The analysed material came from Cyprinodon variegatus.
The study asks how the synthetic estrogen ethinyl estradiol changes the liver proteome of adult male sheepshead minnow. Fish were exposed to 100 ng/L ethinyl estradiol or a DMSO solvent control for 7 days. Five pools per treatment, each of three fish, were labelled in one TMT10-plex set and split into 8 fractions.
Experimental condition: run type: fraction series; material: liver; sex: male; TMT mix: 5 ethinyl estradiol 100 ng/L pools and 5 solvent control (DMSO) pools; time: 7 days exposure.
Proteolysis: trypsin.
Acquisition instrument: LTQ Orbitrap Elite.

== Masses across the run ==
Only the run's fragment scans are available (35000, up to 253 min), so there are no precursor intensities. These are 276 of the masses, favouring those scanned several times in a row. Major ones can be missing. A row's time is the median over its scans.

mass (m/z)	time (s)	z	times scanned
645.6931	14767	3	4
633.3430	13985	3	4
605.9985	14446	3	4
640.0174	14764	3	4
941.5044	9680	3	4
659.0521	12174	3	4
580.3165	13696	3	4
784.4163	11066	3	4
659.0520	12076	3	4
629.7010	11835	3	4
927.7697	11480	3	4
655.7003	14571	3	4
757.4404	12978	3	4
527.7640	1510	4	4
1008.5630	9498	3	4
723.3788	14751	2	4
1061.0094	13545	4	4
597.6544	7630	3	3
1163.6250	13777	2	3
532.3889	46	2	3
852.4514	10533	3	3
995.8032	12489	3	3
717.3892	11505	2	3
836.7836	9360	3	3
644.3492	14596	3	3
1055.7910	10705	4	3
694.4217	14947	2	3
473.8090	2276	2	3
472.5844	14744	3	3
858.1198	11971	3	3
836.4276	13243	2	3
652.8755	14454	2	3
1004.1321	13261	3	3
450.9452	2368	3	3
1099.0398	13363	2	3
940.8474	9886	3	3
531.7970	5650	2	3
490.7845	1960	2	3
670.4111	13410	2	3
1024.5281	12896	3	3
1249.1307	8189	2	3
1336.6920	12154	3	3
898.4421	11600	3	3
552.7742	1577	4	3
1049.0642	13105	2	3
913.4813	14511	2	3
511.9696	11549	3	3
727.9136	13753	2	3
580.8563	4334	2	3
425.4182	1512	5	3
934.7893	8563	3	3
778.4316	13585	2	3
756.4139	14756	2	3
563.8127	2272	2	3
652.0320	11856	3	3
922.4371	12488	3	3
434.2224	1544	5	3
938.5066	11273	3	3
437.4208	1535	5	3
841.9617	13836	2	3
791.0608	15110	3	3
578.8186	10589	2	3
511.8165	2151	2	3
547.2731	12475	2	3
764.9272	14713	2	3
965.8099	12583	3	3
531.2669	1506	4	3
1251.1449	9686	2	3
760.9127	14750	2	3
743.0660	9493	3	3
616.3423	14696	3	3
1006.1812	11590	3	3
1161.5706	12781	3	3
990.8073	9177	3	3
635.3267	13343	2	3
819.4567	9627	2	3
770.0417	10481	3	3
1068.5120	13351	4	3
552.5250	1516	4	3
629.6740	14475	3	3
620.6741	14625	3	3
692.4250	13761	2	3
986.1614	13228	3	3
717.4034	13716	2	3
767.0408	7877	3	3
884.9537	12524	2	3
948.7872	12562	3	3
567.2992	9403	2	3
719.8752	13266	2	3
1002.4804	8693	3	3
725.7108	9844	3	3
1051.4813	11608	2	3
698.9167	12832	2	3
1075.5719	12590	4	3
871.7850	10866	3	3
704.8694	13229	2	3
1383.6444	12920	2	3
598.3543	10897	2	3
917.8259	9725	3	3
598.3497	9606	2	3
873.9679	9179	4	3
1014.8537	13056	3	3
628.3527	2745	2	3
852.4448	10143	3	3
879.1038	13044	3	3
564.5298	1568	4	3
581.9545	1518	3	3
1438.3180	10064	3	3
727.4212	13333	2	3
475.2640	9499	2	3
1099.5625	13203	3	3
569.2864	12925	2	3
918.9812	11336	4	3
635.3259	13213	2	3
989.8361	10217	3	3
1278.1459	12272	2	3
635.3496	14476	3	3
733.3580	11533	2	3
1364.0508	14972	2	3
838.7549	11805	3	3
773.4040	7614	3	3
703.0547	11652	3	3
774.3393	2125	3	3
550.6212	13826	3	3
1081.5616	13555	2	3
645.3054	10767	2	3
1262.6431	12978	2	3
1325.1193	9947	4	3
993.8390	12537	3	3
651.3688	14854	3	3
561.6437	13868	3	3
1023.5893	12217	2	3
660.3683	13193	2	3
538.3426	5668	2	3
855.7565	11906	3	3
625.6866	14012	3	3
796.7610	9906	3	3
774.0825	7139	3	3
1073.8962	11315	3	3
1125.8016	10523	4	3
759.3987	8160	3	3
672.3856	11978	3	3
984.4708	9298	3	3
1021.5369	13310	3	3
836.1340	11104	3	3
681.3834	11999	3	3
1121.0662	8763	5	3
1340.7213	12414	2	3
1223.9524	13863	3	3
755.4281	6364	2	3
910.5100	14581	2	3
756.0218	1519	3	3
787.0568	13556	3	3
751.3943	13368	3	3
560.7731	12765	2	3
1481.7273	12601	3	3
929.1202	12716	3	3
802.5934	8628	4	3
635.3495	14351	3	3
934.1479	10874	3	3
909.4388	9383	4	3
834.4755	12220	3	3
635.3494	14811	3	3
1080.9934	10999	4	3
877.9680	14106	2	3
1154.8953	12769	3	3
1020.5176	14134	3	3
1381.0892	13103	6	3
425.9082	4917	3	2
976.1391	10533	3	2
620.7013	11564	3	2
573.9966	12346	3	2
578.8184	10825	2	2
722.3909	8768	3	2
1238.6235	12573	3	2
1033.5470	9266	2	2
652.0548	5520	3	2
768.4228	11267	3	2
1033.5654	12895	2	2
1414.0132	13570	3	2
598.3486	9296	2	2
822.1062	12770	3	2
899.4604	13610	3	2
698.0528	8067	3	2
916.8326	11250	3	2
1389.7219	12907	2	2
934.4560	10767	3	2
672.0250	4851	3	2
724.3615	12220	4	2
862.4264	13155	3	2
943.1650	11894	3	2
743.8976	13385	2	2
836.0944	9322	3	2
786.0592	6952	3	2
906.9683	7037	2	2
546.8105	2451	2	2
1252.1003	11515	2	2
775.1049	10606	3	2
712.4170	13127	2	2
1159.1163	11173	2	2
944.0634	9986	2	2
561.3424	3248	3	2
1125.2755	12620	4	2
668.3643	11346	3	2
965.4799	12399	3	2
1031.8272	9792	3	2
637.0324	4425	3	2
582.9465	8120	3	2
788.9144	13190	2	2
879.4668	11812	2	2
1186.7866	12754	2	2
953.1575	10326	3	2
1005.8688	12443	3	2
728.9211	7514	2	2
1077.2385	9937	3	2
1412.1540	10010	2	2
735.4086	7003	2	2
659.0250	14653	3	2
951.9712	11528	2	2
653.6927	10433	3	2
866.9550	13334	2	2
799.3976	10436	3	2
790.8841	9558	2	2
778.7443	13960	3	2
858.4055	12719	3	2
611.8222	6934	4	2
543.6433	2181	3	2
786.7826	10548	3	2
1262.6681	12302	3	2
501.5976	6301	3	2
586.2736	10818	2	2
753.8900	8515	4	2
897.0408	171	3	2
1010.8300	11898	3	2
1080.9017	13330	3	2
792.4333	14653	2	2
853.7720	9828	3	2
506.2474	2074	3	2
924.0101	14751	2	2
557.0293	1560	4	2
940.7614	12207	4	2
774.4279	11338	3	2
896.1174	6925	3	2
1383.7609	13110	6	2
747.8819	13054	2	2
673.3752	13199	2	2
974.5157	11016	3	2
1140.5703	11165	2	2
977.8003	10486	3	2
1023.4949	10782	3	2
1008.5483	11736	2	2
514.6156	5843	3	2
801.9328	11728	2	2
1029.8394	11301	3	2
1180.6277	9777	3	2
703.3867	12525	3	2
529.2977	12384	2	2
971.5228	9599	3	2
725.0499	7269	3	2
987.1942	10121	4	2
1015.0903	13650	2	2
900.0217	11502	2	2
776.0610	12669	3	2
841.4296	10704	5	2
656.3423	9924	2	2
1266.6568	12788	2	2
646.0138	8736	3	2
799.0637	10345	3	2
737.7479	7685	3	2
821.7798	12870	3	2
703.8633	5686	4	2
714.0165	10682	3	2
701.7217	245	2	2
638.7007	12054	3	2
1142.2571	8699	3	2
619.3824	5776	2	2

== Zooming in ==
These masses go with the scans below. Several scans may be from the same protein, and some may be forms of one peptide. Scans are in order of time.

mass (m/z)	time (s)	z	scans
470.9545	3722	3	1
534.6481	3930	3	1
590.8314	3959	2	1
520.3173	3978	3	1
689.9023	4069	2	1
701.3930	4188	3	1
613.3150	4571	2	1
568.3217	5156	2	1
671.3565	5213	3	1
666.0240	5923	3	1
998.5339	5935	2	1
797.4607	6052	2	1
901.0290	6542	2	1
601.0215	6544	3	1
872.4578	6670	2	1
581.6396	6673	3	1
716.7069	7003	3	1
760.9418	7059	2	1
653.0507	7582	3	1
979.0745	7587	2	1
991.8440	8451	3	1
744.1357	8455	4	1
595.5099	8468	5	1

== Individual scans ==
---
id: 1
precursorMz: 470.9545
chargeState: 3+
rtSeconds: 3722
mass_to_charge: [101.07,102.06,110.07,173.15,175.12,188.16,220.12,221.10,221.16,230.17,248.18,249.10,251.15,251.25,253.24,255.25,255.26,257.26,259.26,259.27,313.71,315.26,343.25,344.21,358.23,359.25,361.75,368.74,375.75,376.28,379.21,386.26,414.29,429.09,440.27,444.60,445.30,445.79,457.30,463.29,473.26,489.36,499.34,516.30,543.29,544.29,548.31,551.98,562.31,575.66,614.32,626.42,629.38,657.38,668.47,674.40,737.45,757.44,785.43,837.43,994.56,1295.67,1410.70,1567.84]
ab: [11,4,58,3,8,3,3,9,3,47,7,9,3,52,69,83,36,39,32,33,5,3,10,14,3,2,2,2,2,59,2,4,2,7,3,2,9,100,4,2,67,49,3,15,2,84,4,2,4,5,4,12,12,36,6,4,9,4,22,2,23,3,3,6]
Interpreted peaks: 376.28 y1+ +K[TMT6plex], 489.36 y2+ +I, 626.42 y3+ +H, 313.71 y3++, 344.21 b1+ +[TMT6plex]-N, 473.26 b2+ +E, 544.29 b3+ +A, 657.38 b4+ +I, 785.43 b5+ +Q, 359.25 y1-NH3+, 737.45 y4-NH3+, 516.30 a3+, 629.38 a4+, 757.44 a5+, 379.21 internal-IQH, 101.07 imm. Q, 102.06 imm. E, 110.07 imm. H, 230.17 tag ion
Matches: {"[TMT6plex]-NEAIQHIK[TMT6plex]": "firm"}
From: Complement C3-like (A0A3Q2EAS2)

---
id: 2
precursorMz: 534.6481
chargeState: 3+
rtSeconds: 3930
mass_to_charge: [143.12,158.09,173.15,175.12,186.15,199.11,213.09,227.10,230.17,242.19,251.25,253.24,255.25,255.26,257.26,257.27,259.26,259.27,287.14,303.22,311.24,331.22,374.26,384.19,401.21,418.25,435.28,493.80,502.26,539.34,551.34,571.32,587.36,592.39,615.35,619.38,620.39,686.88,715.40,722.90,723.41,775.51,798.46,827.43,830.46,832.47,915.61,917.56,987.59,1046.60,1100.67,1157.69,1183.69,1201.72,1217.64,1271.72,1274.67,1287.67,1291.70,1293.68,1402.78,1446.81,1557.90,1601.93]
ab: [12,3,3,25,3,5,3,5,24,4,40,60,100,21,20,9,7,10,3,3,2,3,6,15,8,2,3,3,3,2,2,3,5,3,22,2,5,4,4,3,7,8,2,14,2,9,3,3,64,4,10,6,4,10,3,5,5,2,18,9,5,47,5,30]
Interpreted peaks: 175.12 y1+ +R, 401.21 y3+ +PE, 502.26 y4+ +T, 615.35 y5+ +L, 827.43 y7+ +PD, 1271.72 y9+ +SK[TMT6plex], 331.22 b1+ +[TMT6plex]-T, 418.25 b2+ +S, 775.51 b3+ +K[TMT6plex], 987.59 b5+ +PD, 1100.67 b6+ +L, 1201.72 b7+ +T, 158.09 y1-NH3+, 287.14 y2-NH3+, 384.19 y3-NH3+, 303.22 a1+, 1601.93 precursor+, 230.17 tag ion
Matches: {"[TMT6plex]-TSK[TMT6plex]PDLTPER": "firm"}
From: Complement C3-like (A0A3Q2EAS2)

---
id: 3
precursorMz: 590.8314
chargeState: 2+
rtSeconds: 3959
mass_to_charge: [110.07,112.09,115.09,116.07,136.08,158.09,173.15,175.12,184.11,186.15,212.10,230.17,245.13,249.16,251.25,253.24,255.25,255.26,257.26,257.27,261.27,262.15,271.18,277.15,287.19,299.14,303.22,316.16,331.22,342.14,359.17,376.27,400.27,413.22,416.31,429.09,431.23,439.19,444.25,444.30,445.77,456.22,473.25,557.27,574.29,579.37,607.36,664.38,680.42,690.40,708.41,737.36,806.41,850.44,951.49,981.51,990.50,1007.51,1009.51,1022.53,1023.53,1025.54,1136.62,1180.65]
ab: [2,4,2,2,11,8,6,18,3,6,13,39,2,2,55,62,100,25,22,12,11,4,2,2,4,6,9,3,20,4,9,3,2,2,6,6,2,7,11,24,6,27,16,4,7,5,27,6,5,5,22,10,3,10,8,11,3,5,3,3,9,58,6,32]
Interpreted peaks: 175.12 y1+ +R, 262.15 y2+ +S, 473.25 y4+ +PN, 574.29 y5+ +T, 737.36 y6+ +Y, 850.44 y7+ +L, 331.22 b1+ +[TMT6plex]-T, 444.30 b2+ +L, 607.36 b3+ +Y, 708.41 b4+ +T, 158.09 y1-NH3+, 245.13 y2-NH3+, 359.17 y3-NH3+, 456.22 y4-NH3+, 557.27 y5-NH3+, 690.40 b4-H2O+, 303.22 a1+, 416.31 a2+, 579.37 a3+, 680.42 a4+, 1180.65 precursor+, 299.14 internal-PNS, 112.09 imm. R-NH3, 136.08 imm. Y, 230.17 tag ion
Matches: {"[TMT6plex]-TLYTPNSR": "firm"}
From: Complement C3-like (A0A3Q2EAS2)

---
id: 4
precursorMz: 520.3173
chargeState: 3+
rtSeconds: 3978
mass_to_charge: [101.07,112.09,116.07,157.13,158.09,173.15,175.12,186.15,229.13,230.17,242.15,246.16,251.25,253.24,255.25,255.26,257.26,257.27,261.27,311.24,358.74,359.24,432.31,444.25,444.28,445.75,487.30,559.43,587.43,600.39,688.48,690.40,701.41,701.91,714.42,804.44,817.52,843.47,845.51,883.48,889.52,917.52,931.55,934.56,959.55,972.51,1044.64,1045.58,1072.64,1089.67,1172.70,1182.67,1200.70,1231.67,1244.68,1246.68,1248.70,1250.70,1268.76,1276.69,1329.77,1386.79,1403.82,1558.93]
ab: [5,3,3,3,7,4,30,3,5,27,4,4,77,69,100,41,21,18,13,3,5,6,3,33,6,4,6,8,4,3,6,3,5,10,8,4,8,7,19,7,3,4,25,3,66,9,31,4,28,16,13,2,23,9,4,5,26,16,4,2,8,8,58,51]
Interpreted peaks: 175.12 y1+ +R, 246.16 y2+ +A, 359.24 y3+ +L, 487.30 y4+ +Q, 600.39 y5+ +L, 714.42 y6+ +N, 843.47 y7+ +E, 972.51 y8+ +E, 587.43 b1+ +[TMT6plex]-K[TMT6plex], 358.74 b2++ +E, 845.51 b3+ +E, 959.55 b4+ +N, 1072.64 b5+ +L, 1200.70 b6+ +Q, 158.09 y1-NH3+, 229.13 y2-NH3+, 559.43 a1+, 688.48 a2+, 817.52 a3+, 931.55 a4+, 1044.64 a5+, 1172.70 a6+, 1558.93 precursor+, 101.07 imm. Q, 112.09 imm. R-NH3, 230.17 tag ion
Matches: {"[TMT6plex]-K[TMT6plex]EENLQLAR": "firm"}
From: Complement C3-like (A0A3Q2EAS2)

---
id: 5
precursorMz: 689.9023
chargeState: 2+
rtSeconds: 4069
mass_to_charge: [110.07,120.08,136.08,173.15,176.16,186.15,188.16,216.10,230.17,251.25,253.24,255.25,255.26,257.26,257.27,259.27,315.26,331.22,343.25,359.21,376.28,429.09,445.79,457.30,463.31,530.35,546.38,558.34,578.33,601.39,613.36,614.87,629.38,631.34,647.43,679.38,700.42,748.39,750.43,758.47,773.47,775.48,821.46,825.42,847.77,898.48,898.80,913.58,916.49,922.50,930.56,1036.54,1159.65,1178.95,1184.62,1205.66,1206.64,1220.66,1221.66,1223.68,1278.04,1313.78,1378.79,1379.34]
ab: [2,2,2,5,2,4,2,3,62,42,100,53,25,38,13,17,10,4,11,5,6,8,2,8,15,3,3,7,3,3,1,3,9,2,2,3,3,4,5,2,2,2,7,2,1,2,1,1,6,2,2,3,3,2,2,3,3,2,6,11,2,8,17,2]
Interpreted peaks: 376.28 y1+ +K[TMT6plex], 463.31 y2+ +S, 578.33 y3+ +D, 679.38 y4+ +T, 750.43 y5+ +A, 821.46 y6+ +A, 922.50 y7+ +T, 1036.54 y8+ +N, 343.25 b1+ +[TMT6plex]-I, 457.30 b2+ +N, 558.34 b3+ +T, 629.38 b4+ +A, 700.42 b5+ +A, 916.49 b7+ +TD, 898.48 b7-H2O+, 315.26 a1+, 530.35 a3+, 601.39 a4+, 1378.79 precursor+, 230.17 tag ion
Matches: {"[TMT6plex]-INTAATDSK[TMT6plex]": "firm"}
From: Complement C3-like (A0A3Q2EAS2)

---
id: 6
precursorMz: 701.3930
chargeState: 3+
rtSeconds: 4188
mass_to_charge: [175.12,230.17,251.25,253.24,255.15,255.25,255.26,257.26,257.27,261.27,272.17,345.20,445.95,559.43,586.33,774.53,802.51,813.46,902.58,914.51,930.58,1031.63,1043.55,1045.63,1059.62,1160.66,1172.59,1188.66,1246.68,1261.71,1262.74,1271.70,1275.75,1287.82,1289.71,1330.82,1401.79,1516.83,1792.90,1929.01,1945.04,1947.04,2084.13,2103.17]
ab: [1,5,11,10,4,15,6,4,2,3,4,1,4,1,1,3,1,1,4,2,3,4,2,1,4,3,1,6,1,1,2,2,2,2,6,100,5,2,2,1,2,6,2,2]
Interpreted peaks: 175.12 y1+ +R, 272.17 y2+ +P, 586.33 y5+ +SNI, 813.46 y7+ +LN, 914.51 y8+ +T, 1043.55 y9+ +E, 1172.59 y10+ +E, 802.51 b4+, 930.58 b5+ +Q, 1059.62 b6+ +E, 1188.66 b7+ +E, 1289.71 b8+ +T, 1516.83 b10+ +LN, 255.15 y2-NH3+, 1271.70 b8-H2O+, 559.43 a1+, 774.53 a4+, 902.58 a5+, 1031.63 a6+, 1261.71 a8+, 230.17 tag ion
Matches: {"[TMT6plex]-K[TMT6plex]GGTQEETLNSNIPR": "firm"}
From: Complement C3-like (A0A3Q2EAS2)

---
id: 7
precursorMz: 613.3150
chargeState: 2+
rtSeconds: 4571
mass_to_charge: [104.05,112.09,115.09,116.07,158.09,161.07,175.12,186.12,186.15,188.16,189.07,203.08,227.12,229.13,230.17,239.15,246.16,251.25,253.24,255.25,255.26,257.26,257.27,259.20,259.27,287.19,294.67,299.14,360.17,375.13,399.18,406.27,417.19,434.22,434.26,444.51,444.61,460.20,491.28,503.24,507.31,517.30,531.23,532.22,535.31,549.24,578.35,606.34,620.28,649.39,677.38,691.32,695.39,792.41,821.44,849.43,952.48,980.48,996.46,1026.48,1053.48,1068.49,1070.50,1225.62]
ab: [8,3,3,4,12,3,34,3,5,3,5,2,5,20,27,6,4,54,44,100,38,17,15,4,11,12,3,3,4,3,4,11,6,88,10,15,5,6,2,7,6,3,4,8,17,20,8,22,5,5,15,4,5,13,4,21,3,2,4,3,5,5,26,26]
Interpreted peaks: 175.12 y1+ +R, 246.16 y2+ +A, 434.22 y4+ +GM, 549.24 y5+ +N[Deamidated], 620.28 y6+ +A, 691.32 y7+ +A, 287.19 b1+ +[TMT6plex]-G, 434.26 b2+ +F, 535.31 b3+ +T, 606.34 b4+ +A, 677.38 b5+ +A, 792.41 b6+ +N[Deamidated], 849.43 b7+ +G, 980.48 b8+ +M, 158.09 y1-NH3+, 229.13 y2-NH3+, 360.17 y3-NH3+, 417.19 y4-NH3+, 532.22 y5-NH3+, 517.30 b3-H2O+, 259.20 a1+, 406.27 a2+, 507.31 a3+, 578.35 a4+, 649.39 a5+, 821.44 a7+, 952.48 a8+, 1225.62 precursor+, 161.07 internal-GM-CO, 189.07 internal-GM, 203.08 internal-MA, 375.13 internal-AN[Deamidated]GM, 104.05 imm. M, 112.09 imm. R-NH3, 230.17 tag ion
Matches: {"[TMT6plex]-GFTAAN[Deamidated]GMAR": "firm"}
From: Complement C3-like (A0A3Q2EAS2)

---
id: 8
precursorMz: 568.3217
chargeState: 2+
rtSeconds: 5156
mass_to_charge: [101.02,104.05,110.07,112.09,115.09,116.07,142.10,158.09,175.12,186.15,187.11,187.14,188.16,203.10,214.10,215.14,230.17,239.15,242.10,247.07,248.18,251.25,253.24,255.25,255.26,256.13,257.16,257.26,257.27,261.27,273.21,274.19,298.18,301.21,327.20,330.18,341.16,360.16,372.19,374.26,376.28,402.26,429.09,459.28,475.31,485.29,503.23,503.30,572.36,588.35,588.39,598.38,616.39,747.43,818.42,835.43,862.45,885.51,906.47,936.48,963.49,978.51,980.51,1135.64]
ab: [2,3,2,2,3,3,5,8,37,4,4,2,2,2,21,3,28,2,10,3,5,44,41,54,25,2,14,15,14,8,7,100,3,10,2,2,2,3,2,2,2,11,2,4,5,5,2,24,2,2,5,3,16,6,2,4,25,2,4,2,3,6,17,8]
Interpreted peaks: 175.12 y1+ +R, 274.19 y2+ +V, 835.43 y7+, 301.21 b1+ +[TMT6plex]-A, 402.26 b2+ +T, 503.30 b3+ +T, 616.39 b4+ +I, 747.43 b5+ +M, 862.45 b6+ +D, 158.09 y1-NH3+, 257.16 y2-NH3+, 372.19 y3-NH3+, 503.23 y4-NH3+, 485.29 b3-H2O+, 598.38 b4-H2O+, 273.21 a1+, 374.26 a2+, 475.31 a3+, 588.39 a4+, 1135.64 precursor+, 187.14 internal-TI-CO, 203.10 internal-TT, 215.14 internal-TI, 247.07 internal-MD, 360.16 internal-IMD, 104.05 imm. M, 112.09 imm. R-NH3, 230.17 tag ion
Matches: {"[TMT6plex]-ATTIMDVR": "firm"}
From: Complement C3-like (A0A3Q2EAS2)

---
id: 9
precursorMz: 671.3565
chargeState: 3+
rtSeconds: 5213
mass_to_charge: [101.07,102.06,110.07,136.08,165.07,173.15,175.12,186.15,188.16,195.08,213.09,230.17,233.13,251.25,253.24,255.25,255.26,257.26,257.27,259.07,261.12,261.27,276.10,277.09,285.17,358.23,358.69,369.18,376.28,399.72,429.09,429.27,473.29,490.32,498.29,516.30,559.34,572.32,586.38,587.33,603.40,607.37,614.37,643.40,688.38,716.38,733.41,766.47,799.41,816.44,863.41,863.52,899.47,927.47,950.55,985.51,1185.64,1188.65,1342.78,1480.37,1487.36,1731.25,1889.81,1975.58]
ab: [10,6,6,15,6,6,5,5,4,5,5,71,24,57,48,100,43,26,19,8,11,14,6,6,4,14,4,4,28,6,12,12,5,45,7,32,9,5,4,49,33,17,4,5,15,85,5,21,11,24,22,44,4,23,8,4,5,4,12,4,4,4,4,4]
Interpreted peaks: 376.28 y1+ +K[TMT6plex], 490.32 y2+ +N, 603.40 y3+ +L, 766.47 y4+ +Y, 863.52 y5+ +P, 950.55 y6+ +S, 358.23 b1+ +[TMT6plex]-Q, 429.27 b2+ +A, 516.30 b3+ +S, 587.33 b4+ +A, 716.38 b5+ +E, 863.41 b6+ +M[Oxidation], 473.29 y2-NH3+, 586.38 y3-NH3+, 498.29 b3-H2O+, 799.41 b6-CH4SO+, 927.47 b7-CH4SO+, 559.34 a4+, 688.38 a5+, 101.07 imm. Q, 102.06 imm. E, 136.08 imm. Y, 230.17 tag ion
Matches: {"[TMT6plex]-QASAEM[Oxidation]QASPYLNK[TMT6plex]": "firm"}
From: Complement C3-like (A0A3Q2EAS2)

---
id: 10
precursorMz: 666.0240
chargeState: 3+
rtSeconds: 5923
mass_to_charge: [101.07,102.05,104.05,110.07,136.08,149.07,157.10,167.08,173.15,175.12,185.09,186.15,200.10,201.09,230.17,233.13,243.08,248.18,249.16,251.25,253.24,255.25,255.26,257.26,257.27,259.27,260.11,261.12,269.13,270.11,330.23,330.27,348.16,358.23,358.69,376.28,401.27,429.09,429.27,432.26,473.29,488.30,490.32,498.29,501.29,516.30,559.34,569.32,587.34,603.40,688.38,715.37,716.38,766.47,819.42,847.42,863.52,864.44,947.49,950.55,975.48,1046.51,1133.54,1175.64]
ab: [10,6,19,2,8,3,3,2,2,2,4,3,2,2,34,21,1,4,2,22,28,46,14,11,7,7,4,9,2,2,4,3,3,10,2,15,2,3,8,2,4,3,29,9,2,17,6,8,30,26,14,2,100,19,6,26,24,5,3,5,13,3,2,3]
Compared with scan 9, the neutral mass is about 16.00 Da lighter. Recurring here: that scan's b4+, b5+, y1+, y2+, y3+, y4+, y5+ and y6+. Moved by the same mass: that scan's b6+ to 847.42.
Interpreted peaks: 376.28 y1+ +K[TMT6plex], 490.32 y2+ +N, 603.40 y3+ +L, 766.47 y4+ +Y, 863.52 y5+ +P, 432.26 y5++, 950.55 y6+ +S, 358.23 b1+ +[TMT6plex]-Q, 429.27 b2+ +A, 516.30 b3+ +S, 587.34 b4+ +A, 716.38 b5+ +E, 847.42 b6+ +M, 975.48 b7+ +Q, 1046.51 b8+ +A, 1133.54 b9+ +S, 473.29 y2-NH3+, 498.29 b3-H2O+, 569.32 b4-H2O+, 330.23 a1+, 401.27 a2+, 488.30 a3+, 559.34 a4+, 688.38 a5+, 819.42 a6+, 947.49 a7+, 157.10 internal-SP-CO, 167.08 internal-SP-H2O, 185.09 internal-SP, 200.10 internal-QA, 201.09 internal-AE, 233.13 internal-PY-CO, 260.11 internal-MQ, 261.12 internal-PY, 348.16 internal-SPY, 101.07 imm. Q, 102.05 imm. E, 104.05 imm. M, 136.08 imm. Y, 230.17 tag ion
Matches: {"[TMT6plex]-QASAEMQASPYLNK[TMT6plex]": "firm"}
From: Complement C3-like (A0A3Q2EAS2)

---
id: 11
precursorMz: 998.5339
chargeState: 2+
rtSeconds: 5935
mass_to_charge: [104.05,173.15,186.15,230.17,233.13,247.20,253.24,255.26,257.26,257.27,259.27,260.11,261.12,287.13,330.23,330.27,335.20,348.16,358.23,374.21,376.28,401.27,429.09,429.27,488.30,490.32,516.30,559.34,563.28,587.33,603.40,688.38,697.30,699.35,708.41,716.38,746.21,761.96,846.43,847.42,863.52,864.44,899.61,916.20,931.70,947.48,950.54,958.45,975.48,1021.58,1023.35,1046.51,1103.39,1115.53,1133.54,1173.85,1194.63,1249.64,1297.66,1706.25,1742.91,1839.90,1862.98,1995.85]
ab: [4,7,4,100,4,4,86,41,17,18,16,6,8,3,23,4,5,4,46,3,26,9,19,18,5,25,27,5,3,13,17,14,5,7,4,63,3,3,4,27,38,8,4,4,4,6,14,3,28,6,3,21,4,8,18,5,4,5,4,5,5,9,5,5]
The same neutral mass as scan 10, in a different charge state and at about the same time. Shared peaks include that scan's b7+, b8+, b9+, y1+, y2+, y3+, y5+ and y6+.
Interpreted peaks: 376.28 y1+ +K[TMT6plex], 490.32 y2+ +N, 603.40 y3+ +L, 863.52 y5+ +PY, 950.54 y6+ +S, 358.23 b1+ +[TMT6plex]-Q, 429.27 b2+ +A, 516.30 b3+ +S, 587.33 b4+ +A, 716.38 b5+ +E, 847.42 b6+ +M, 975.48 b7+ +Q, 1046.51 b8+ +A, 1133.54 b9+ +S, 699.35 b5-NH3+, 958.45 b7-NH3+, 1115.53 b9-H2O+, 330.23 a1+, 401.27 a2+, 488.30 a3+, 559.34 a4+, 688.38 a5+, 947.48 a7+, 233.13 internal-PY-CO, 260.11 internal-MQ, 261.12 internal-PY, 287.13 internal-QAS, 348.16 internal-SPY, 374.21 internal-PYL, 104.05 imm. M, 230.17 tag ion
Matches: {"[TMT6plex]-QASAEMQASPYLNK[TMT6plex]": "firm"}
From: Complement C3-like (A0A3Q2EAS2)

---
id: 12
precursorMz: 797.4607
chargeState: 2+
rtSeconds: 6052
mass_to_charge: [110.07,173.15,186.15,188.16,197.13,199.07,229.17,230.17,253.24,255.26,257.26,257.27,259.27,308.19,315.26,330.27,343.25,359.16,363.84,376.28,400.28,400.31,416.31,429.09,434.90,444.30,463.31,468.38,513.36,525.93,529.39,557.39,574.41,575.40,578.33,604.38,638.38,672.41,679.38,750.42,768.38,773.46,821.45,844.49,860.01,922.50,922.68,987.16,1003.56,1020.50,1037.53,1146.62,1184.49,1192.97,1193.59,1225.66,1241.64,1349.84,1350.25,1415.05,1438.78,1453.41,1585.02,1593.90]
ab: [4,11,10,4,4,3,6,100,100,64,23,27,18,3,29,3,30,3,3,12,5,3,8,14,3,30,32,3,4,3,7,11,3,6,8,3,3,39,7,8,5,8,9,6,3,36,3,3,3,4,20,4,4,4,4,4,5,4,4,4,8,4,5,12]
Compared with scan 5, the neutral mass is about 215.12 Da heavier. Shared peaks include that scan's b1+, y1+, y2+, y3+, y4+, y5+, y6+ and y7+. Moved by the same mass: that scan's b2+ to 672.41 (b4+ here), b3+ to 773.46 (b5+ here), b4+ to 844.49 (b6+ here).
Interpreted peaks: 376.28 y1+ +K[TMT6plex], 463.31 y2+ +S, 578.33 y3+ +D, 679.38 y4+ +T, 750.42 y5+ +A, 821.45 y6+ +A, 922.50 y7+ +T, 1037.53 y8+ +N[Deamidated], 343.25 b1+ +[TMT6plex]-L, 444.30 b2+ +T, 557.39 b3+ +I, 672.41 b4+ +N[Deamidated], 773.46 b5+ +T, 844.49 b6+ +A, 1020.50 y8-NH3+, 315.26 a1+, 416.31 a2+, 529.39 a3+, 1593.90 precursor+, 359.16 internal-N[Deamidated]TAA, 230.17 tag ion
Matches: {"[TMT6plex]-LTIN[Deamidated]TAATDSK[TMT6plex]": "firm"}
From: Complement C3-like (A0A3Q2EAS2)

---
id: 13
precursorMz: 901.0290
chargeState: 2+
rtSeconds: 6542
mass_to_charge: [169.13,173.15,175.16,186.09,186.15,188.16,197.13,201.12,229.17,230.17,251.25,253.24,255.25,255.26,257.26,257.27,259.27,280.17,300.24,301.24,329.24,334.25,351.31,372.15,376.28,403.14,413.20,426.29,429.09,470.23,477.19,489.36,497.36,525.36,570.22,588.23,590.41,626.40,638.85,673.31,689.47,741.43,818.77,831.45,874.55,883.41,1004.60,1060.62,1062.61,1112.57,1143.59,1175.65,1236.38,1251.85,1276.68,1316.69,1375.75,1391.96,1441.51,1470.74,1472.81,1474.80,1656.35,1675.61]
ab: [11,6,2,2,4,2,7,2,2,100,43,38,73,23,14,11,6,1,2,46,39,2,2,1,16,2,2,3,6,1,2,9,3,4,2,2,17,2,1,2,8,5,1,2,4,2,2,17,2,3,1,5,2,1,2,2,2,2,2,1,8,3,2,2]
Interpreted peaks: 376.28 y1+ +K[TMT6plex], 489.36 y2+ +L, 590.41 y3+ +T, 689.47 y4+ +V, 874.55 y6+ +GQ, 1060.62 y8+ +GE, 1175.65 y9+ +N[Deamidated], 1276.68 y10+ +T, 638.85 y10++, 1375.75 y11+ +V, 1472.81 y12+ +P, 329.24 b1+ +[TMT6plex]-V, 426.29 b2+ +P, 525.36 b3+ +V, 626.40 b4+ +T, 741.43 b5+ +N[Deamidated], 1112.57 b9+, 301.24 a1+, 497.36 a3+, 372.15 internal-GEGQ, 403.14 internal-TN[Deamidated]GE, 413.20 internal-PVTN[Deamidated], 470.23 internal-PVTN[Deamidated]G, 230.17 tag ion
Matches: {"[TMT6plex]-VPVTN[Deamidated]GEGQVTLK[TMT6plex]": "firm"}
From: Complement C3-like (A0A3Q2EAS2)

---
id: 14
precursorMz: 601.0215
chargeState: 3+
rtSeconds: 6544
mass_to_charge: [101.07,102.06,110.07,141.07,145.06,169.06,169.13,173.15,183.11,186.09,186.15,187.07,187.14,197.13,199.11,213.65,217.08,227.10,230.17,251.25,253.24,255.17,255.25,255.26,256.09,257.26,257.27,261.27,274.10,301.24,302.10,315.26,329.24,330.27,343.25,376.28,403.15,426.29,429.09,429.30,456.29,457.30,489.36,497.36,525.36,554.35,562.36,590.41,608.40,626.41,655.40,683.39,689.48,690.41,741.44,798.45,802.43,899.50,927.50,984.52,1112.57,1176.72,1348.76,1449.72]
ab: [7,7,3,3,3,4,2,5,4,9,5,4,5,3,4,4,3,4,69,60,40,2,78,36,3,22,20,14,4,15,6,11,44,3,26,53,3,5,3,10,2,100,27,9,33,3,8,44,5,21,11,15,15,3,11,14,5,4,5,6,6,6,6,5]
Same neutral mass as scan 13, in a different charge state and at about the same time. Recurring here: scan 13's b3+, b4+, b5+, b9+, y1+, y2+, y3+ and y4+.
Interpreted peaks: 376.28 y1+ +K[TMT6plex], 489.36 y2+ +L, 590.41 y3+ +T, 689.48 y4+ +V, 329.24 b1+ +[TMT6plex]-V, 426.29 b2+ +P, 525.36 b3+ +V, 626.41 b4+ +T, 741.44 b5+ +N[Deamidated], 798.45 b6+ +G, 927.50 b7+ +E, 984.52 b8+ +G, 1112.57 b9+ +Q, 608.40 b4-H2O+, 301.24 a1+, 497.36 a3+, 256.09 internal-TN[Deamidated]G-H2O, 274.10 internal-TN[Deamidated]G, 302.10 internal-N[Deamidated]GE, 403.15 internal-TN[Deamidated]GE, 101.07 imm. Q, 102.06 imm. E, 230.17 tag ion
Matches: {"[TMT6plex]-VPVTN[Deamidated]GEGQVTLK[TMT6plex]": "firm"}
From: Complement C3-like (A0A3Q2EAS2)

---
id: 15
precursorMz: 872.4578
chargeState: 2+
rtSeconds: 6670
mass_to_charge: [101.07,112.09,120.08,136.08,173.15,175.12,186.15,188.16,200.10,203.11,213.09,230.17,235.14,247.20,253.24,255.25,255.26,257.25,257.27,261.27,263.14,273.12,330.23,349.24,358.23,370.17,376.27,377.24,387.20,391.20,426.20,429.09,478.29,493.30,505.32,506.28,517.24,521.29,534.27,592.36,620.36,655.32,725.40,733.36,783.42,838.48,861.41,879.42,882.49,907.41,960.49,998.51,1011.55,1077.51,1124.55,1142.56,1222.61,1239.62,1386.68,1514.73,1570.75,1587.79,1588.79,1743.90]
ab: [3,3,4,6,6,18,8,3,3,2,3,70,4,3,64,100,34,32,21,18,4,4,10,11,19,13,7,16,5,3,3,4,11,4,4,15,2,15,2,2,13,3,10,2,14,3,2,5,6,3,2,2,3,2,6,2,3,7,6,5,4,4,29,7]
Interpreted peaks: 175.12 y1+ +R, 387.20 y3+ +PD, 534.27 y4+ +F, 733.36 y6+ +AQ, 861.41 y7+ +Q, 960.49 y8+ +V, 1222.61 y10+ +VY, 358.23 b1+ +[TMT6plex]-Q, 521.29 b2+ +Y, 620.36 b3+ +V, 783.42 b4+ +Y, 882.49 b5+ +V, 273.12 y2-NH3+, 370.17 y3-NH3+, 517.24 y4-NH3+, 330.23 a1+, 493.30 a2+, 592.36 a3+, 391.20 internal-YVQ, 426.20 internal-YVY, 101.07 imm. Q, 112.09 imm. R-NH3, 120.08 imm. F, 136.08 imm. Y, 230.17 tag ion
Matches: {"[TMT6plex]-QYVYVQAQFPDR selected as M+1": "firm"}
From: Complement C3-like (A0A3Q2EAS2)

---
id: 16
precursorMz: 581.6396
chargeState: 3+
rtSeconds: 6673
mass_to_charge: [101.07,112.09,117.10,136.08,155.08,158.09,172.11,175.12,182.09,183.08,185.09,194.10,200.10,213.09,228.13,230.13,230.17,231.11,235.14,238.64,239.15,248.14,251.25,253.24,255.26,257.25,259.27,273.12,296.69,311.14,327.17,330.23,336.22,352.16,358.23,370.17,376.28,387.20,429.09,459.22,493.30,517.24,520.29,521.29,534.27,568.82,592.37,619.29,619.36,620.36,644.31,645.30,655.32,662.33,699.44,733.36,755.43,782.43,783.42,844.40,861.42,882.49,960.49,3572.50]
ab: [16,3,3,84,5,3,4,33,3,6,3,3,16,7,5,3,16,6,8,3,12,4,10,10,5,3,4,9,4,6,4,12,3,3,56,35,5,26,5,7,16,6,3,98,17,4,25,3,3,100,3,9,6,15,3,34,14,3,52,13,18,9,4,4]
Interpreted peaks: 175.12 y1+ +R, 387.20 y3+ +PD, 194.10 y3++, 534.27 y4+ +F, 662.33 y5+ +Q, 733.36 y6+ +A, 861.42 y7+ +Q, 960.49 y8+ +V, 358.23 b1+ +[TMT6plex]-Q, 521.29 b2+ +Y, 620.36 b3+ +V, 783.42 b4+ +Y, 882.49 b5+ +V, 158.09 y1-NH3+, 273.12 y2-NH3+, 370.17 y3-NH3+, 517.24 y4-NH3+, 644.31 y5-H2O+, 645.30 y5-NH3+, 844.40 y7-NH3+, 330.23 a1+, 493.30 a2+, 592.37 a3+, 755.43 a4+, 172.11 internal-QA-CO, 185.09 internal-PD-CO, 200.10 internal-QA, 213.09 internal-PD, 228.13 internal-VQ, 101.07 imm. Q, 112.09 imm. R-NH3, 136.08 imm. Y, 230.17 tag ion
Matches: {"[TMT6plex]-QYVYVQAQFPDR": "firm"}
From: Complement C3-like (A0A3Q2EAS2)

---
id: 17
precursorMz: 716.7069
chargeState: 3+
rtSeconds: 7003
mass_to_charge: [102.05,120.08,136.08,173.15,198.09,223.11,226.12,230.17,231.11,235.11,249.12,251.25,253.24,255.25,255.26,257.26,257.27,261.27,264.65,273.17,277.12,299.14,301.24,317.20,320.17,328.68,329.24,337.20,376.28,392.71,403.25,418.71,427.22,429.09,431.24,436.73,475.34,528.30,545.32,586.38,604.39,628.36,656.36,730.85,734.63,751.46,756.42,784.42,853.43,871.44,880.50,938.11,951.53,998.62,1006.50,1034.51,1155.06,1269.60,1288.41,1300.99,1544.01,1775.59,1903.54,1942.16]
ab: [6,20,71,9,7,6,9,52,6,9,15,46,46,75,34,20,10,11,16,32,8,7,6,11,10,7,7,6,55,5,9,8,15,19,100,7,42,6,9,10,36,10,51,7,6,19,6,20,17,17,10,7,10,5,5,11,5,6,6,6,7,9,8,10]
Interpreted peaks: 376.28 y1+ +K[TMT6plex], 475.34 y2+ +V, 604.39 y3+ +E, 751.46 y4+ +F, 880.50 y5+ +E, 951.53 y6+ +A, 317.20 b1+ +[TMT6plex]-S, 431.24 b2+ +N, 528.30 b3+ +P, 656.36 b4+ +Q, 784.42 b5+ +Q, 871.44 b6+ +S, 1034.51 b7+ +Y, 586.38 y3-H2O+, 853.43 b6-H2O+, 403.25 a2+, 628.36 a4+, 756.42 a5+, 226.12 internal-PQ, 235.11 internal-YA, 249.12 internal-EF-CO, 277.12 internal-EF, 102.05 imm. E, 120.08 imm. F, 136.08 imm. Y, 230.17 tag ion
Matches: {"[TMT6plex]-SNPQQSYYAEFEVK[TMT6plex]": "firm"}
From: Complement C3-like (A0A3Q2EAS2)

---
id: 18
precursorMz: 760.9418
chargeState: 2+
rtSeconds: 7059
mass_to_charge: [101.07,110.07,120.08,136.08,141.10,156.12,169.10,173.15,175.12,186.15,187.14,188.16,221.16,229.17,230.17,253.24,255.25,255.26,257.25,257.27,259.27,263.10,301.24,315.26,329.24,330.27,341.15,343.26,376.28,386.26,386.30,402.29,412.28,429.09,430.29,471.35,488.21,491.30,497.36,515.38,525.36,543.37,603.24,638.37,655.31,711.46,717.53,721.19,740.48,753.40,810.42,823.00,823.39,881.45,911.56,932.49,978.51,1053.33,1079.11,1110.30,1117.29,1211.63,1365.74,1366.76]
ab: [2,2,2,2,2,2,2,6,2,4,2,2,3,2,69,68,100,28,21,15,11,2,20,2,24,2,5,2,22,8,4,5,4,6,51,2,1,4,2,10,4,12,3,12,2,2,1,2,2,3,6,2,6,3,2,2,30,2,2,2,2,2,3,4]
Interpreted peaks: 376.28 y1+ +K[TMT6plex], 491.30 y2+ +D, 638.37 y3+ +F, 753.40 y4+ +D, 810.42 y5+ +G, 881.45 y6+ +A, 978.51 y7+ +P, 329.24 b1+ +[TMT6plex]-V, 430.29 b2+ +T, 543.37 b3+ +I, 711.46 b5+ +PA, 412.28 b2-H2O+, 525.36 b3-H2O+, 301.24 a1+, 402.29 a2+, 515.38 a3+, 341.15 internal-PAGD, 488.21 internal-PAGDF, 603.24 internal-PAGDFD, 120.08 imm. F, 230.17 tag ion
Matches: {"[TMT6plex]-VTIPAGDFDK[TMT6plex]": "firm"}
From: Complement C3-like (A0A3Q2EAS2)

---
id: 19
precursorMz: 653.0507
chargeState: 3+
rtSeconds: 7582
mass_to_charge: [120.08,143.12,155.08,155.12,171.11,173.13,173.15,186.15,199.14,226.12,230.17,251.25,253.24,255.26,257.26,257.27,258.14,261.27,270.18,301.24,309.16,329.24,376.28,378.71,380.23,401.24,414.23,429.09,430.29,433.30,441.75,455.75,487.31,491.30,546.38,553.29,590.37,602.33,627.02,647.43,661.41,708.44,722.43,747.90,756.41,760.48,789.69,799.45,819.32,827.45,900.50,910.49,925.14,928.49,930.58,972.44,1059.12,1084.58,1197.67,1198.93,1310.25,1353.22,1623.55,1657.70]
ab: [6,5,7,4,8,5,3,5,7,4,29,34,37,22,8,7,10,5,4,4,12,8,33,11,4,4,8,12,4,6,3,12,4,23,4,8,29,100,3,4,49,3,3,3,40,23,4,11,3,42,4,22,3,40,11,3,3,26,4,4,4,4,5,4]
Interpreted peaks: 376.28 y1+ +K[TMT6plex], 491.30 y2+ +D, 590.37 y3+ +V, 661.41 y4+ +A, 760.48 y5+ +V, 930.58 y7+ +GL, 329.24 b1+ +[TMT6plex]-V, 430.29 b2+ +T, 487.31 b3+ +G, 602.33 b4+ +D, 756.41 b6+ +PG, 827.45 b7+ +A, 928.49 b8+ +T, 1084.58 b10+ +VG, 1197.67 b11+ +L, 910.49 b8-H2O+, 301.24 a1+, 799.45 a7+, 900.50 a8+, 143.12 internal-GL-CO, 155.08 internal-PG, 171.11 internal-GL, 226.12 internal-PGA, 258.14 internal-TVG, 270.18 internal-VGL, 230.17 tag ion
Matches: {"[TMT6plex]-VTGDPGATVGLVAVDK[TMT6plex]": "firm"}
From: Complement C3-like (A0A3Q2EAS2)

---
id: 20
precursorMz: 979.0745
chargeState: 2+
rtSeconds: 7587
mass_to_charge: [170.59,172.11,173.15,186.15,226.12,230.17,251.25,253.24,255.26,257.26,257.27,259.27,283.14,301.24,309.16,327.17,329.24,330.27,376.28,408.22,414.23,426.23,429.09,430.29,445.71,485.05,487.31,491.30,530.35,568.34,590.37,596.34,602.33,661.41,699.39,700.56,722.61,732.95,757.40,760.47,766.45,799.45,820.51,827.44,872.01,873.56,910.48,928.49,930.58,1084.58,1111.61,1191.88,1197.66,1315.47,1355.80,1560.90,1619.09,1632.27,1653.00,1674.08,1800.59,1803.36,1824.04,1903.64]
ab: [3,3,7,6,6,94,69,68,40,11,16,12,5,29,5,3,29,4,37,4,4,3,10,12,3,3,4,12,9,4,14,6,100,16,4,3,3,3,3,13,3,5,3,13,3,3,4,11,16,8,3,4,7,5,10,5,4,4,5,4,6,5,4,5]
Same neutral mass as scan 19, in a different charge state and at about the same time. The peaks in common include scan 19's b10+, b11+, y1+, y2+, y3+, y4+, y5+ and y7+.
Interpreted peaks: 376.28 y1+ +K[TMT6plex], 491.30 y2+ +D, 590.37 y3+ +V, 661.41 y4+ +A, 760.47 y5+ +V, 873.56 y6+ +L, 930.58 y7+ +G, 1355.80 y12+, 329.24 b1+ +[TMT6plex]-V, 430.29 b2+ +T, 487.31 b3+ +G, 602.33 b4+ +D, 699.39 b5+ +P, 827.44 b7+ +GA, 928.49 b8+ +T, 1084.58 b10+ +VG, 1197.66 b11+ +L, 910.48 b8-H2O+, 301.24 a1+, 799.45 a7+, 226.12 internal-PGA, 327.17 internal-PGAT, 426.23 internal-PGATV, 230.17 tag ion
Matches: {"[TMT6plex]-VTGDPGATVGLVAVDK[TMT6plex]": "firm"}
From: Complement C3-like (A0A3Q2EAS2)

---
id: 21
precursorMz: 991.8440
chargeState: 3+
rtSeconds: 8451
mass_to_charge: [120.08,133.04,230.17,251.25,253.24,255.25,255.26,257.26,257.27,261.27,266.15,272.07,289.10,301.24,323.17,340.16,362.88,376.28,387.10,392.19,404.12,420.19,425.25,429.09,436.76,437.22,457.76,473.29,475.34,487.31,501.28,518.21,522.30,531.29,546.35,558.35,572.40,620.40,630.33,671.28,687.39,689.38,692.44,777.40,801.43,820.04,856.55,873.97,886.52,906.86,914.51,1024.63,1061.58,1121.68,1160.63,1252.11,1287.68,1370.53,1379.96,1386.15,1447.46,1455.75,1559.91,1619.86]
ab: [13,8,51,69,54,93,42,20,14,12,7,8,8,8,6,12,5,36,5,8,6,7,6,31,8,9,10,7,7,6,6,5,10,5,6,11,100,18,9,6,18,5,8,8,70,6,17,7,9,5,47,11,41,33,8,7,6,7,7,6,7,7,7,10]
Interpreted peaks: 376.28 y1+ +K[TMT6plex], 475.34 y2+ +V, 572.40 y3+ +P, 856.55 y6+ +GNI, 1024.63 y8+ +PA, 1121.68 y9+ +P, 487.31 b3+ +[TMT6plex]-VGT, 558.35 b4+ +A, 687.39 b5+ +E, 801.43 b6+ +N, 914.51 b7+ +I, 1061.58 b8+ +F, 301.24 a1+, 886.52 a7+, 266.15 internal-PPA, 323.17 internal-PPAG, 340.16 internal-PAGN, 404.12 internal-C[Carbamidomethyl]QD, 437.22 internal-PPAGN, 120.08 imm. F, 133.04 imm. C(cam), 230.17 tag ion
Matches: {"[TMT6plex]-VGTAENIFVEC[Carbamidomethyl]QDC[Carbamidomethyl]PPAGNIPVK[TMT6plex]": "firm"}
From: Complement C3-like (A0A3Q2EAS2)

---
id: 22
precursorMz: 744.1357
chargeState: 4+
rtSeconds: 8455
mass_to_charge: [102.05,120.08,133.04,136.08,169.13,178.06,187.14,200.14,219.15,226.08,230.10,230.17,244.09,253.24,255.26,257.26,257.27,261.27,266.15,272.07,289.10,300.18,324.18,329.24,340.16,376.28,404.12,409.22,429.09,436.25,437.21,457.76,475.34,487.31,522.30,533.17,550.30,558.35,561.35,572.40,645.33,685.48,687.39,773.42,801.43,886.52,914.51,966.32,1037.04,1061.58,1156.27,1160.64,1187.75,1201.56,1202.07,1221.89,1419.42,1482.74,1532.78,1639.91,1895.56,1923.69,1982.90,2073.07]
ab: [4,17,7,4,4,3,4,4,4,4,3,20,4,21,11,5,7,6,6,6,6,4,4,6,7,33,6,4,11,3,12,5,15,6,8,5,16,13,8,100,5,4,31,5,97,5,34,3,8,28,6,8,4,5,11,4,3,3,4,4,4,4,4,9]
Same neutral mass as scan 21, at another charge and at about the same time. The peaks in common include scan 21's b4+, b5+, b6+, b7+, b8+, y1+, y2+ and y3+.
Interpreted peaks: 376.28 y1+ +K[TMT6plex], 475.34 y2+ +V, 572.40 y3+ +P, 685.48 y4+ +I, 561.35 y9++, 329.24 b1+ +[TMT6plex]-V, 487.31 b3+ +GT, 558.35 b4+ +A, 687.39 b5+ +E, 801.43 b6+ +N, 914.51 b7+ +I, 1061.58 b8+ +F, 886.52 a7+, 226.08 internal-EN-H2O, 244.09 internal-EN, 266.15 internal-PPA, 289.10 internal-C[Carbamidomethyl]Q, 340.16 internal-PAGN, 404.12 internal-C[Carbamidomethyl]QD, 437.21 internal-PPAGN, 533.17 internal-EC[Carbamidomethyl]QD, 550.30 internal-PPAGNI, 102.05 imm. E, 120.08 imm. F, 133.04 imm. C(cam), 230.17 tag ion
Matches: {"[TMT6plex]-VGTAENIFVEC[Carbamidomethyl]QDC[Carbamidomethyl]PPAGNIPVK[TMT6plex]": "firm"}
From: Complement C3-like (A0A3Q2EAS2)

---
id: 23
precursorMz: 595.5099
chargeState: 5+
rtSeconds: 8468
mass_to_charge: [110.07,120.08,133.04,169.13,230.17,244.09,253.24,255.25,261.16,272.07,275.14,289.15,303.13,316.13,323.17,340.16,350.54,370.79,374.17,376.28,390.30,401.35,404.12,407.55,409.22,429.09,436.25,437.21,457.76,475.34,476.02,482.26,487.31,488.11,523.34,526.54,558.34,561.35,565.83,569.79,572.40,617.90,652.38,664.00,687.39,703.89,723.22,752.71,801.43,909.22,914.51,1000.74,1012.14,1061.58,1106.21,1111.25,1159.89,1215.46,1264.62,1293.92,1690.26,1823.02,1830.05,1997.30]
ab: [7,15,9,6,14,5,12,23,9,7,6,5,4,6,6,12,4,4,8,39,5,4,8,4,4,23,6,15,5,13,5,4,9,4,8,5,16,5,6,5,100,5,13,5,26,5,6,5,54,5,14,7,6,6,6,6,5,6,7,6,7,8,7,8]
Same neutral mass as scan 22, at another charge and at about the same time. Recurring here: that scan's b5+, b6+, b7+, b8+, y1+, y2+, y3+ and y9++.
Interpreted peaks: 376.28 y1+ +K[TMT6plex], 475.34 y2+ +V, 572.40 y3+ +P, 561.35 y9++, 487.31 b3+ +[TMT6plex]-VGT, 558.34 b4+ +A, 687.39 b5+ +E, 801.43 b6+ +N, 914.51 b7+ +I, 1061.58 b8+ +F, 244.09 internal-EN, 261.16 internal-IF, 323.17 internal-PPAG, 340.16 internal-PAGN, 404.12 internal-C[Carbamidomethyl]QD, 437.21 internal-PPAGN, 120.08 imm. F, 133.04 imm. C(cam), 230.17 tag ion
Matches: {"[TMT6plex]-VGTAENIFVEC[Carbamidomethyl]QDC[Carbamidomethyl]PPAGNIPVK[TMT6plex]": "good"}
From: Complement C3-like (A0A3Q2EAS2)

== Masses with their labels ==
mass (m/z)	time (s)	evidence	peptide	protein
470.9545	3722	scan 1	[TMT6plex]-NEAIQHIK[TMT6plex]	Complement C3-like (A0A3Q2EAS2)
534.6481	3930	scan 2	[TMT6plex]-TSK[TMT6plex]PDLTPER	Complement C3-like (A0A3Q2EAS2)
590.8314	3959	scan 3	[TMT6plex]-TLYTPNSR	Complement C3-like (A0A3Q2EAS2)
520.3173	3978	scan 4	[TMT6plex]-K[TMT6plex]EENLQLAR	Complement C3-like (A0A3Q2EAS2)
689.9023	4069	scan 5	[TMT6plex]-INTAATDSK[TMT6plex]	Complement C3-like (A0A3Q2EAS2)
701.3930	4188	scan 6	[TMT6plex]-K[TMT6plex]GGTQEETLNSNIPR	Complement C3-like (A0A3Q2EAS2)
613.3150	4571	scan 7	[TMT6plex]-GFTAAN[Deamidated]GMAR	Complement C3-like (A0A3Q2EAS2)
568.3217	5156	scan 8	[TMT6plex]-ATTIMDVR	Complement C3-like (A0A3Q2EAS2)
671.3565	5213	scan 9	[TMT6plex]-QASAEM[Oxidation]QASPYLNK[TMT6plex]	Complement C3-like (A0A3Q2EAS2)
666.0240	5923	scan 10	[TMT6plex]-QASAEMQASPYLNK[TMT6plex]	Complement C3-like (A0A3Q2EAS2)
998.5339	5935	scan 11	[TMT6plex]-QASAEMQASPYLNK[TMT6plex]	Complement C3-like (A0A3Q2EAS2)
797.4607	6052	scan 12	[TMT6plex]-LTIN[Deamidated]TAATDSK[TMT6plex]	Complement C3-like (A0A3Q2EAS2)
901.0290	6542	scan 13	[TMT6plex]-VPVTN[Deamidated]GEGQVTLK[TMT6plex]	Complement C3-like (A0A3Q2EAS2)
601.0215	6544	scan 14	[TMT6plex]-VPVTN[Deamidated]GEGQVTLK[TMT6plex]	Complement C3-like (A0A3Q2EAS2)
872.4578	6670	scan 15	[TMT6plex]-QYVYVQAQFPDR selected as M+1	Complement C3-like (A0A3Q2EAS2)
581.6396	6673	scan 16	[TMT6plex]-QYVYVQAQFPDR	Complement C3-like (A0A3Q2EAS2)
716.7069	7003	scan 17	[TMT6plex]-SNPQQSYYAEFEVK[TMT6plex]	Complement C3-like (A0A3Q2EAS2)
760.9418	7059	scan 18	[TMT6plex]-VTIPAGDFDK[TMT6plex]	Complement C3-like (A0A3Q2EAS2)
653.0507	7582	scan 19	[TMT6plex]-VTGDPGATVGLVAVDK[TMT6plex]	Complement C3-like (A0A3Q2EAS2)
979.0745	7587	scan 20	[TMT6plex]-VTGDPGATVGLVAVDK[TMT6plex]	Complement C3-like (A0A3Q2EAS2)
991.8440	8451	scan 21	[TMT6plex]-VGTAENIFVEC[Carbamidomethyl]QDC[Carbamidomethyl]PPAGNIPVK[TMT6plex]	Complement C3-like (A0A3Q2EAS2)
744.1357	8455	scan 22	[TMT6plex]-VGTAENIFVEC[Carbamidomethyl]QDC[Carbamidomethyl]PPAGNIPVK[TMT6plex]	Complement C3-like (A0A3Q2EAS2)
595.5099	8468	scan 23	[TMT6plex]-VGTAENIFVEC[Carbamidomethyl]QDC[Carbamidomethyl]PPAGNIPVK[TMT6plex]	Complement C3-like (A0A3Q2EAS2)

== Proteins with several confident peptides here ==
- Scans 1, 2, 3, 4, 5, 6, 7, 8, 9, 10, 11, 12, 13, 14, 15, 16, 17, 18, 19, 20, 21, 22 and 23: 16 peptides of Complement C3-like (A0A3Q2EAS2). These scans cover residues 37-59, 91-100, 106-117, 139-146, 220-233, 298-310, 403-423, 430-453, 577-592, 663-670, 731-739, 943-957 and 1034-1041 of its 1653 residues.